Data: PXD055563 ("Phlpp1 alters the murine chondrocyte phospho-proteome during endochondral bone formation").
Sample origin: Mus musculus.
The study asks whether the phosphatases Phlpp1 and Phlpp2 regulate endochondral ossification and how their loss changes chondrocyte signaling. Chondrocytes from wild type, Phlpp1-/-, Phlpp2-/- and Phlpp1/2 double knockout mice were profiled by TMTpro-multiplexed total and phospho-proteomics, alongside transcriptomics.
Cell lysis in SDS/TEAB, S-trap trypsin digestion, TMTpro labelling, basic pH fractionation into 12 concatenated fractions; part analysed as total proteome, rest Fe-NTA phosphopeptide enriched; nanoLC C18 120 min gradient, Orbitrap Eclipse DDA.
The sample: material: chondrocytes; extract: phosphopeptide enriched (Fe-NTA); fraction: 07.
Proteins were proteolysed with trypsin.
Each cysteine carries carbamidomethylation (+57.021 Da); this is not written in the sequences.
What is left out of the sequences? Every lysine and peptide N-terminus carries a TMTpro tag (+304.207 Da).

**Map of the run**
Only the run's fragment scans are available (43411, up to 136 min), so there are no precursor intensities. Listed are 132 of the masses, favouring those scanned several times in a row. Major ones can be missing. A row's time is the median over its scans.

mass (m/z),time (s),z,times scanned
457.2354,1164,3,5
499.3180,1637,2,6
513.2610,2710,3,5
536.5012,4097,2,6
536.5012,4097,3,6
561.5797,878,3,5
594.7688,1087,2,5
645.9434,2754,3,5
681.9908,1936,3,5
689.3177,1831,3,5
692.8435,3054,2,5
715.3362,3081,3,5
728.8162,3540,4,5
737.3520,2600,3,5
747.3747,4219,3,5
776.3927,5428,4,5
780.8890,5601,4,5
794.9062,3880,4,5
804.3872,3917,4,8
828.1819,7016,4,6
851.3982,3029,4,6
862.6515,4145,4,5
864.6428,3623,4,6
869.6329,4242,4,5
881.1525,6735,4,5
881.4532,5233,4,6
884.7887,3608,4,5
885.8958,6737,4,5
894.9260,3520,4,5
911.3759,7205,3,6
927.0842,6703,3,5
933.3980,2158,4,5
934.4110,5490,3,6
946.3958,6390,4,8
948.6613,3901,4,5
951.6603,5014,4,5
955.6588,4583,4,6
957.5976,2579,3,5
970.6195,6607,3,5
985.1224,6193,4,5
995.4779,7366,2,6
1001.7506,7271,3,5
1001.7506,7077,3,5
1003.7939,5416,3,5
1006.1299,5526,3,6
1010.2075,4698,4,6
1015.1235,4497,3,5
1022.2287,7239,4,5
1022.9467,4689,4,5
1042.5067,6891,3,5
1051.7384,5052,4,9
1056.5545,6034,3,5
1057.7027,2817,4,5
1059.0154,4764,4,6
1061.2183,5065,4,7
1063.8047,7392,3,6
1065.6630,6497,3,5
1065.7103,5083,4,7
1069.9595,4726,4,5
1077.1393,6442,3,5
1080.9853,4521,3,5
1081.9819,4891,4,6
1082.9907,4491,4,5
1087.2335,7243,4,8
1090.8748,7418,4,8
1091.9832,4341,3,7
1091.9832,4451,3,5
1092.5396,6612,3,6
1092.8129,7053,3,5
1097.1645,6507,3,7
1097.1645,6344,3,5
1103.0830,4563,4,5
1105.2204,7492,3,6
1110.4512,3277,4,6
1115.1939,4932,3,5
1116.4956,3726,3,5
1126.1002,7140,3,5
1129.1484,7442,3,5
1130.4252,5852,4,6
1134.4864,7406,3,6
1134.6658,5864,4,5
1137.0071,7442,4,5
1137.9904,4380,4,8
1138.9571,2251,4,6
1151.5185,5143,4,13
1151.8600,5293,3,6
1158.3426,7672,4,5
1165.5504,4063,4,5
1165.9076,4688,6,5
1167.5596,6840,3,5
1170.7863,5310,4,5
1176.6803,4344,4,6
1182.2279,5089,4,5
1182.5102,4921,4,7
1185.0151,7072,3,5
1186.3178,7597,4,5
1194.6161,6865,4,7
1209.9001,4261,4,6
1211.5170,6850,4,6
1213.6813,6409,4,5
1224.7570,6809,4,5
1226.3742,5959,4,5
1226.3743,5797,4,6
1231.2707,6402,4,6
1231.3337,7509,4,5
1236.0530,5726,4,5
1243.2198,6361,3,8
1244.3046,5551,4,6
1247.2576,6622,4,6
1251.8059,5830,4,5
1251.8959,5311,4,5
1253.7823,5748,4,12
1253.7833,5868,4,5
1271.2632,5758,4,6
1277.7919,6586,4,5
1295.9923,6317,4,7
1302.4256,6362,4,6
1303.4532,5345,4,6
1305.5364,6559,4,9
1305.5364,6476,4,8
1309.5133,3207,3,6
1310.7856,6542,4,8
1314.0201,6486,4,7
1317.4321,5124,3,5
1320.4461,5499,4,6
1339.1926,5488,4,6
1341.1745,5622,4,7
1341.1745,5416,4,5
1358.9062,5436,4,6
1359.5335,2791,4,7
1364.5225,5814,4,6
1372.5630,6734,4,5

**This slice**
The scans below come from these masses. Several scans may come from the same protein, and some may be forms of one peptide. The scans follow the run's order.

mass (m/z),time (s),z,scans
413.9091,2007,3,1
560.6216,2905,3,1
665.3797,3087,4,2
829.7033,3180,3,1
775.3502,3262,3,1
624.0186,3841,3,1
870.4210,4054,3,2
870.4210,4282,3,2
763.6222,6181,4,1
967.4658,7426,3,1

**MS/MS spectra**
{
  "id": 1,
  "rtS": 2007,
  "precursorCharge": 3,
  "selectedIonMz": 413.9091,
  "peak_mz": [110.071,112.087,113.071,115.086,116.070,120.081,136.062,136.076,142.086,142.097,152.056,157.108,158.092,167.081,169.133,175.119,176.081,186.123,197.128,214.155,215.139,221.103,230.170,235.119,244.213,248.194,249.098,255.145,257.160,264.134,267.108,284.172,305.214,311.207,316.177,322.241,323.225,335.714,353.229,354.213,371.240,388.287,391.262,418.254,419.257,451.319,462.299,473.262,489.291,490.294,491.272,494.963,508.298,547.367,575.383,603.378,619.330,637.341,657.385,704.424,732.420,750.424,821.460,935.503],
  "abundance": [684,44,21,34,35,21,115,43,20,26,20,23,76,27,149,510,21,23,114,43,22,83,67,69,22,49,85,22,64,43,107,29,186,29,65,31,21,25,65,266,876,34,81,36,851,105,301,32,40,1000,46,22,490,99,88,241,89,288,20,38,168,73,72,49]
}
Peak annotations:
  175.119 y1 +R
  371.240 y3 +PV
  186.123 y3(2+)
  508.298 y4 +H
  637.341 y5 +E
  750.424 y6 +I
  821.460 y7 +A
  419.257 b1 +N
  490.294 b2 +A
  603.378 b3 +I
  732.420 b4 +E
  157.108 y1-H2O
  158.092 y1-NH3
  257.160 y2-NH3
  353.229 y3-H2O
  354.213 y3-NH3
  491.272 y4-NH3
  619.330 y5-H2O
  473.262 b2-NH3
  391.262 a1
  462.299 a2
  575.383 a3
  704.424 a4
  169.133 int(PV-CO)
  197.128 int(PV)
  235.119 int(HP)
  249.098 int(EH-H2O)
  267.108 int(EH)
  110.071 H immonium
  112.087 R-NH3 immonium
  305.214 cleaved tag
Possible sequences:
- NAIEHPVR | 99%

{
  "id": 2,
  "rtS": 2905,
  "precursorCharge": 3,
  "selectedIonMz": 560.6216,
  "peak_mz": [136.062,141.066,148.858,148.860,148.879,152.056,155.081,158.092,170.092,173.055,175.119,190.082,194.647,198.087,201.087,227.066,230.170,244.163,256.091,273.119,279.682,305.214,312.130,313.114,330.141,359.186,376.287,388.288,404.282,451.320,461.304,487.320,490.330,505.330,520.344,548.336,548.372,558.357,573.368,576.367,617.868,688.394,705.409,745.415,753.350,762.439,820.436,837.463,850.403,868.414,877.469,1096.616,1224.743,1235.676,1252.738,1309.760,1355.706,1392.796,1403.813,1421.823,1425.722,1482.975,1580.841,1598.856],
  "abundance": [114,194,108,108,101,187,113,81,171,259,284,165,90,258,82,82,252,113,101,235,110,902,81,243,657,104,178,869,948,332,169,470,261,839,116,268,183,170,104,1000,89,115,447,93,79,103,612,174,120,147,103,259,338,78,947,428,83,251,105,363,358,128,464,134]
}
Peak annotations:
  190.082 y2 +GN
  404.282 b1 +V
  505.330 b2 +T
  576.367 b3 +A
  705.409 b4 +E
  820.436 b5 +D
  1252.738 b6 +K
  1309.760 b7 +G
  173.055 y2-NH3
  273.119 y3-H3PO4
  330.141 y4-H3PO4
  762.439 y5-H3PO4
  877.469 y6-H3PO4
  487.320 b2-H2O
  558.357 b3-H2O
  617.868 b6-H2O(2+)
  1392.796 b8-H3PO4
  376.287 a1
  548.372 a3
  1224.743 a6
  201.087 int(AE)
  490.330 int(KG)
  520.344 int(DK-CO)
  548.336 int(DK)
  305.214 cleaved tag
Possible sequences:
- VTAEDKGT[Phospho]GN | 99%

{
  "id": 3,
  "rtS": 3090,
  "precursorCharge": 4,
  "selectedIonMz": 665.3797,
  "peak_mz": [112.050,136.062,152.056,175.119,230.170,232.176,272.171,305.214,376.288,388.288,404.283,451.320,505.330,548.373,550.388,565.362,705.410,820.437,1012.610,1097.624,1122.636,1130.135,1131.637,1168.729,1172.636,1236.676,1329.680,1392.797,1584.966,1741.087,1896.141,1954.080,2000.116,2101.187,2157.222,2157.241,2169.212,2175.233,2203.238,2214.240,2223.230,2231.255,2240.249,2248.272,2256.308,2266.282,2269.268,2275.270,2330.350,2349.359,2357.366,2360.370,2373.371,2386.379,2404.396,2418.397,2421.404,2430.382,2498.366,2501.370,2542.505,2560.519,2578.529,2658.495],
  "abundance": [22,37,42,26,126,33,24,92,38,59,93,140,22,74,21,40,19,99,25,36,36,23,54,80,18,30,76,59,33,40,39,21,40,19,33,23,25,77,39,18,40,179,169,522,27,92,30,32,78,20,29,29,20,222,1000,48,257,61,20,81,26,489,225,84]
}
Compared with scan 2, the neutral mass is about 978.65 Da heavier. Shared peaks include that scan's b1, b2, b4 and b5. Moved by the same mass: scan 2's y2 to 1168.729 (y5 here).
Peak annotations:
  451.320 y1 +K
  565.362 y2 +N
  1168.729 y5 +GNK
  1954.080 y9
  404.283 b1 +V
  505.330 b2 +T
  705.410 b4 +AE
  820.437 b5 +D
  1741.087 y8-H3PO4
  2157.241 y12-H3PO4
  1392.797 b8-H3PO4
  376.288 a1
  548.373 a3
  2658.495 parent
  305.214 cleaved tag
Possible sequences:
- VTAEDKGT[Phospho]GNKNK | 90%

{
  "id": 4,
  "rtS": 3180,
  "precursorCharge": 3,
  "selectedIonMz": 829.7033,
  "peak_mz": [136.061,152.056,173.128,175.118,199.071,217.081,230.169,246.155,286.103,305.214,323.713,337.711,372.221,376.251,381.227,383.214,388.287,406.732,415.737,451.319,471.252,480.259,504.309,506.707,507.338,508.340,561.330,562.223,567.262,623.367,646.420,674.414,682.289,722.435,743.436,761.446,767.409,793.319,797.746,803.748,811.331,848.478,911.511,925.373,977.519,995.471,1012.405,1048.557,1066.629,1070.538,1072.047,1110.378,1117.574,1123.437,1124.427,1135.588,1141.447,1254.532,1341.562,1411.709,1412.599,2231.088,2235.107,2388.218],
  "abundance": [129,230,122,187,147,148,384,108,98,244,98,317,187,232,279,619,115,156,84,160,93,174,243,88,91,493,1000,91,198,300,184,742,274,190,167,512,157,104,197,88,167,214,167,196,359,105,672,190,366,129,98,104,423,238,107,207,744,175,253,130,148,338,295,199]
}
Peak annotations:
  175.118 y1 +R
  246.155 y2 +A
  383.214 y3 +H
  1110.378 y9
  376.251 b1 +A
  504.309 b2 +Q
  561.330 b3 +G
  674.414 b4 +L
  761.446 b5 +S
  848.478 b6 +S
  977.519 b7 +E
  1048.557 b8 +A
  1135.588 b9 +S
  567.262 y5-H3PO4
  682.289 y6-H3PO4
  811.331 y7-H3PO4
  925.373 y8-H3PO4
  1012.405 y9-H3PO4
  506.707 y9-H3PO4(2+)
  1141.447 y10-H3PO4
  1254.532 y11-H3PO4
  1341.562 y12-H3PO4
  1412.599 y13-H3PO4
  743.436 b5-H2O
  1117.574 b9-H2O
  646.420 a4
  199.071 int(SE-H2O)
  217.081 int(SE)
  305.214 cleaved tag
Possible sequences:
- AQGLSSEASIESNEDS[Phospho]DHAR | 99%

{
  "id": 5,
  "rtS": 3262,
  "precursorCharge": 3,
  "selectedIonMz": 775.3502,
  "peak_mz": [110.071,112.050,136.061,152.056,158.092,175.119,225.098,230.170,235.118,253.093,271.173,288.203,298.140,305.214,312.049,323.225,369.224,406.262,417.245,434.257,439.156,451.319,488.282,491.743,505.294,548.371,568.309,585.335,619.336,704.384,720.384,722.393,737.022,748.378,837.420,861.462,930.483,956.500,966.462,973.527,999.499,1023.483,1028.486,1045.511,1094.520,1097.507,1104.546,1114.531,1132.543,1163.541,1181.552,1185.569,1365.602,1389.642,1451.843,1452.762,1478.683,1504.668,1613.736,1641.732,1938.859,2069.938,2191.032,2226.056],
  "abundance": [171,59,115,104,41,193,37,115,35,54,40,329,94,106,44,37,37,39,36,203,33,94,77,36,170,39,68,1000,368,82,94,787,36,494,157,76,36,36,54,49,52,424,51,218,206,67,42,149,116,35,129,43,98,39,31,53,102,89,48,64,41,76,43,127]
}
Peak annotations:
  175.119 y1 +R
  288.203 y2 +L
  417.245 y3 +E
  488.282 y4 +A
  585.335 y5 +P
  722.393 y6 +H
  837.420 y7 +D
  966.462 y8 +E
  1023.483 y9 +G
  1094.520 y10 +A
  1181.552 y11 +S
  434.257 b1 +E
  505.294 b2 +A
  619.336 b3 +N
  748.378 b4 +E
  861.462 b5 +L
  158.092 y1-NH3
  271.173 y2-NH3
  568.309 y5-NH3
  704.384 y6-H2O
  1163.541 y11-H2O
  1365.602 y13-H3PO4
  1478.683 y14-H3PO4
  930.483 b6-H3PO4
  1045.511 b7-H3PO4
  1132.543 b8-H3PO4
  1389.642 b11-H3PO4
  1504.668 b12-H3PO4
  1641.732 b13-H3PO4
  1938.859 b16-H3PO4
  406.262 a1
  720.384 a4
  225.098 int(DH-CO)
  235.118 int(HP)
  253.093 int(DH)
  298.140 int(PAE)
  439.156 int(GEDH)
  110.071 H immonium
  305.214 cleaved tag
Possible sequences:
- EANELS[Phospho]DSAGEDHPAELR | 98%

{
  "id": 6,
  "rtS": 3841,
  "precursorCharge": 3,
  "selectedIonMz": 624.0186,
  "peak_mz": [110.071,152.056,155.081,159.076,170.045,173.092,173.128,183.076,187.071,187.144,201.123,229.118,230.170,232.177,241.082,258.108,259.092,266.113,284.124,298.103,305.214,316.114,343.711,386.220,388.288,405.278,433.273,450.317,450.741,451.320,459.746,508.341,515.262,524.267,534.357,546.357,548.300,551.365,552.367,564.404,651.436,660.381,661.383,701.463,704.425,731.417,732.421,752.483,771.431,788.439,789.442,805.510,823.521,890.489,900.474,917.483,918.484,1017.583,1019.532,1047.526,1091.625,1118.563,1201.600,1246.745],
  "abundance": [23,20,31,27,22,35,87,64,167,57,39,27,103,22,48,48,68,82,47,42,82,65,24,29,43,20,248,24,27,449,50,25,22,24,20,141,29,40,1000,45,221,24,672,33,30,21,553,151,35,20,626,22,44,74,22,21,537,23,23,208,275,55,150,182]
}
Peak annotations:
  451.320 y1 +K
  552.367 y2 +T
  651.436 y3 +V
  752.483 y4 +T
  823.521 y5 +A
  433.273 b1 +Q
  546.357 b2 +L
  661.383 b3 +D
  732.421 b4 +A
  789.442 b5 +G
  918.484 b6 +E
  1047.526 b7 +E
  1118.563 b8 +A
  534.357 y2-H2O
  805.510 y5-H2O
  771.431 b5-H2O
  900.474 b6-H2O
  1201.600 b9-H2O
  405.278 a1
  704.425 a4
  890.489 a6
  1019.532 a7
  155.081 int(AT-H2O)
  159.076 int(DA-CO)
  173.092 int(AT)
  173.128 int(TV-CO)
  187.071 int(DA)
  201.123 int(TV)
  229.118 int(LD)
  241.082 int(EE-H2O)
  258.108 int(AGE)
  259.092 int(EE)
  298.103 int(GEE-H2O)
  316.114 int(GEE)
  305.214 cleaved tag
Possible sequences:
- QLDAGEEATVTK | 99%

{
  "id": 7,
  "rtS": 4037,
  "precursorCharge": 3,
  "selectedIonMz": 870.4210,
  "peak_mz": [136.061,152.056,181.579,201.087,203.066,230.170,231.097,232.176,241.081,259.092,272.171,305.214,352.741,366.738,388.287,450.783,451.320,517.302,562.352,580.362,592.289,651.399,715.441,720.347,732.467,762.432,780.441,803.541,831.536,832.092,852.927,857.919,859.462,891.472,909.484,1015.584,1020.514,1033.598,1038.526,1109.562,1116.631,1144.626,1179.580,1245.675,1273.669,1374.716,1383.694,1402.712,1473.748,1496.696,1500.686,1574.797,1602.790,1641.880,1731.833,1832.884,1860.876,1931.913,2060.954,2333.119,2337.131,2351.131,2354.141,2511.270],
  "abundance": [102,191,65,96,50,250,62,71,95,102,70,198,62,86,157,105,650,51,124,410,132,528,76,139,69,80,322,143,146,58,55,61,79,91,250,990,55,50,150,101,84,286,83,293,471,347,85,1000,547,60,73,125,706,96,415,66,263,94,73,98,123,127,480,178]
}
Peak annotations:
  451.320 y1 +K
  580.362 y2 +E
  651.399 y3 +A
  780.441 y4 +E
  909.484 y5 +E
  1038.526 y6 +E
  1109.562 y7 +A
  1496.696 y10 +EEE
  732.467 b4
  366.738 b4(2+)
  831.536 b5 +V
  1500.686 b10
  562.352 y2-H2O
  762.432 y4-H2O
  891.472 y5-H2O
  1020.514 y6-H2O
  715.441 b4-NH3
  450.783 b6-H3PO4(2+)
  1015.584 b7-H3PO4
  1144.626 b8-H3PO4
  1273.669 b9-H3PO4
  1402.712 b10-H3PO4
  1473.748 b11-H3PO4
  1602.790 b12-H3PO4
  1731.833 b13-H3PO4
  1860.876 b14-H3PO4
  1931.913 b15-H3PO4
  2060.954 b16-H3PO4
  803.541 a5
  201.087 int(EA)
  231.097 int(EE-CO)
  241.081 int(EE-H2O)
  259.092 int(EE)
  305.214 cleaved tag
Possible sequences:
- RSLAVS[Phospho]DEEEAEEEAEK | 99%

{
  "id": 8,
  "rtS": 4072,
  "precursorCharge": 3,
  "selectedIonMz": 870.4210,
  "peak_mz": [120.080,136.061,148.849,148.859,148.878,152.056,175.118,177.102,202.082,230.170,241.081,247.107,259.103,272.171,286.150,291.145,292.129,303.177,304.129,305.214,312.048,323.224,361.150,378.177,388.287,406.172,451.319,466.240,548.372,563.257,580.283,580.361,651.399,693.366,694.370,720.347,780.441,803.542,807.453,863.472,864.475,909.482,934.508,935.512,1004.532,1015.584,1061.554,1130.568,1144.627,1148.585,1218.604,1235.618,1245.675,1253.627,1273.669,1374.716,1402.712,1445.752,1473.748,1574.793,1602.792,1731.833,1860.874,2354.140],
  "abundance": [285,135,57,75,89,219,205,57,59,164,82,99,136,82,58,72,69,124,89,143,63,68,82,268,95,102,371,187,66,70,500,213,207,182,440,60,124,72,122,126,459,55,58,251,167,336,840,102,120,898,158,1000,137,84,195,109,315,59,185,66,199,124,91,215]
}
Same precursor as scan 7. Shared peaks include scan 7's y1, y2, y3, y4 and y5.
Peak annotations:
  451.319 y1 +K
  580.361 y2 +E
  651.399 y3 +A
  780.441 y4 +E
  909.482 y5 +E
  1015.584 b7-H3PO4
  1144.627 b8-H3PO4
  1273.669 b9-H3PO4
  1402.712 b10-H3PO4
  1473.748 b11-H3PO4
  1602.792 b12-H3PO4
  1731.833 b13-H3PO4
  1860.874 b14-H3PO4
  305.214 cleaved tag
Possible sequences:
- RSLAVS[Phospho]DEEEAEEEAEK | 95%

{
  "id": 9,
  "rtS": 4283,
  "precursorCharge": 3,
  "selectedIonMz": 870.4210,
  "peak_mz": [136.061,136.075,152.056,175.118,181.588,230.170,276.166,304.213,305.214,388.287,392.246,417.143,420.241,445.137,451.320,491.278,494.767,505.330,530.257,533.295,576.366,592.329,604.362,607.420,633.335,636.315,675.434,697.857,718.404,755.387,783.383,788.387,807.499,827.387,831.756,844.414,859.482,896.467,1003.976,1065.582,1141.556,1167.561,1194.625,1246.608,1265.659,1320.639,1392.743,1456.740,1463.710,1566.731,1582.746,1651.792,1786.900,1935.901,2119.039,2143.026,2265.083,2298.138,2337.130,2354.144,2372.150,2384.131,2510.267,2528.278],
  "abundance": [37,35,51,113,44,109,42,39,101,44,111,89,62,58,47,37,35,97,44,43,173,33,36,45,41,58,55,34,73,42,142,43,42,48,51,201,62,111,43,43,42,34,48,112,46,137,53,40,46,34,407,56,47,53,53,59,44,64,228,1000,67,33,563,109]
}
Peak annotations:
  175.118 y1 +R
  607.420 y2 +K
  304.213 y2(2+)
  807.499 y4 +AE
  1065.582 y6 +EE
  533.295 y6(2+)
  1194.625 y7 +E
  1265.659 y8 +A
  633.335 y8(2+)
  697.857 y9(2+) +E
  392.246 b1 +S
  505.330 b2 +L
  576.366 b3 +A
  675.434 b4 +V
  1935.901 y14-H3PO4
  1003.976 y15-H3PO4(2+)
  859.482 b6-H3PO4
  1246.608 b9-H3PO4
  305.214 cleaved tag
Possible sequences:
- SLAVS[Phospho]DEEEAEEEAEKR | 99%

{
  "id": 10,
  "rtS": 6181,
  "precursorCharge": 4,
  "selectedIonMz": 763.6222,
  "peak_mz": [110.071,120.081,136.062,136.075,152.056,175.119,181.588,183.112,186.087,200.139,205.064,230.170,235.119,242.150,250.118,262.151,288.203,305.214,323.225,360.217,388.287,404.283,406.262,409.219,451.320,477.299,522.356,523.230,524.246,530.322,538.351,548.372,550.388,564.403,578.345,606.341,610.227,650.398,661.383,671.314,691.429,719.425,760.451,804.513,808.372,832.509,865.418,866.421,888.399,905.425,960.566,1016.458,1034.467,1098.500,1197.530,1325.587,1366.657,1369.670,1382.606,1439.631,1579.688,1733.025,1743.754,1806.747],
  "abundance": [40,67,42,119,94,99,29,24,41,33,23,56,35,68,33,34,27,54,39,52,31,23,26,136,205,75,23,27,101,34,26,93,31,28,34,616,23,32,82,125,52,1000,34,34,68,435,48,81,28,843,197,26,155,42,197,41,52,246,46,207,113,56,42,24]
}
Peak annotations:
  175.119 y1 +R
  262.151 y2 +S
  409.219 y3 +F
  524.246 y4 +D
  671.314 y5 +F
  808.372 y6 +H
  905.425 y7 +P
  1034.467 y8 +E
  1197.530 y9 +Y
  1325.587 y10 +Q
  1382.606 y11 +G
  1439.631 y12 +G
  1806.747 y15 +YGM[Oxidation]
  406.262 b1 +T
  477.299 b2 +A
  606.341 b3 +E
  719.425 b4 +L
  832.509 b5 +L
  960.566 b6 +Q
  888.399 y7-NH3
  1016.458 y8-H2O
  1579.688 y14-CH4SO
  578.345 a3
  691.429 a4
  804.513 a5
  186.087 int(AN)
  205.064 int(GM[Oxidation])
  235.119 int(PH)
  242.150 int(LQ)
  110.071 H immonium
  120.081 F immonium
  136.075 Y immonium
  305.214 cleaved tag
Possible sequences:
- TAELLQVANYGM[Oxidation]GGQYEPHFDFSR as its M+1 isotope | 99%

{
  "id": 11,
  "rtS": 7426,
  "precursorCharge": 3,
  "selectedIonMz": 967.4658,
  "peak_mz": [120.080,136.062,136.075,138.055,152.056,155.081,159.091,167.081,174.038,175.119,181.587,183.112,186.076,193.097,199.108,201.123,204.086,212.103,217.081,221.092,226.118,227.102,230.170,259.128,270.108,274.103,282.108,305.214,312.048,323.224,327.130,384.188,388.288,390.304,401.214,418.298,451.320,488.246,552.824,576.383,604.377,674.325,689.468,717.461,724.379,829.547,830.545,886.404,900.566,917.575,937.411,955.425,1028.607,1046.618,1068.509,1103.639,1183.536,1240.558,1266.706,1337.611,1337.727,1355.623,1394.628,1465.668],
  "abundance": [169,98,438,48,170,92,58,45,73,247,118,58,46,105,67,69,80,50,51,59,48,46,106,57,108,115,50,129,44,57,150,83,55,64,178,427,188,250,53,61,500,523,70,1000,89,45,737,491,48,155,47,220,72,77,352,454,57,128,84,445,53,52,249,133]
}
Peak annotations:
  175.119 y1 +R
  401.214 y3 +PE
  488.246 y4 +S
  674.325 y5 +W
  886.404 y7 +PD
  418.298 b1 +L
  604.377 b2 +W
  717.461 b3 +L
  830.545 b4 +I
  917.575 b5 +S
  1046.618 b6 +E
  1103.639 b7 +G
  1266.706 b8 +Y
  384.188 y3-NH3
  955.425 y8-H3PO4
  1068.509 y9-H3PO4
  1183.536 y10-H3PO4
  1240.558 y11-H3PO4
  1337.611 y12-H3PO4
  1394.628 y13-H3PO4
  1465.668 y14-H3PO4
  1028.607 b6-H2O
  390.304 a1
  576.383 a2
  689.468 a3
  155.081 int(GP)
  183.112 int(IS-H2O)
  193.097 int(GY-CO)
  199.108 int(PE-CO)
  201.123 int(IS)
  212.103 int(GPG)
  217.081 int(SE)
  221.092 int(GY)
  226.118 int(AGP)
  227.102 int(PE)
  270.108 int(PGD)
  274.103 int(SEG)
  327.130 int(GPGD)
  136.075 Y immonium
  159.091 W immonium
  305.214 cleaved tag
Possible sequences:
- LWLISEGYAAGPGDIS[Phospho]PDWSPER | 99%

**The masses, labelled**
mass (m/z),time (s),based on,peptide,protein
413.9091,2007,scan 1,NAIEHPVR,Tm9sf2
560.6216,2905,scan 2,VTAEDKGT[Phospho]GN,Hspa5
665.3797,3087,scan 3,VTAEDKGT[Phospho]GNKNK,Hspa5
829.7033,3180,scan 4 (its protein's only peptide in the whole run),AQGLSSEASIESNEDS[Phospho]DHAR,Anks3 (rests on one peptide)
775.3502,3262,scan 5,EANELS[Phospho]DSAGEDHPAELR,Morc2a
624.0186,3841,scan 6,QLDAGEEATVTK,P4ha2
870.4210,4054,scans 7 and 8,RSLAVS[Phospho]DEEEAEEEAEK,Morc2a
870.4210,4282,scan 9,SLAVS[Phospho]DEEEAEEEAEKR,Morc2a
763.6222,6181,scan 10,TAELLQVANYGM[Oxidation]GGQYEPHFDFSR as its M+1 isotope,P4ha2
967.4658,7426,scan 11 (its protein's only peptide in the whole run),LWLISEGYAAGPGDIS[Phospho]PDWSPER,Armc5 (rests on one peptide)

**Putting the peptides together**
- Scans 2 and 3: 2 peptides of Endoplasmic reticulum chaperone BiP (Hspa5, P20029). These scans cover residues 512-524 of its 655 residues.
- Scans 5, 7, 8 and 9: 3 peptides of ATPase MORC2A (Morc2a, Q69ZX6). These scans cover residues 736-753 and 770-787 of its 1030 residues.
- Scans 6 and 10: 2 peptides of Prolyl 4-hydroxylase subunit alpha-2 (P4ha2, Q60716). These scans cover residues 197-208 and 414-437 of its 537 residues.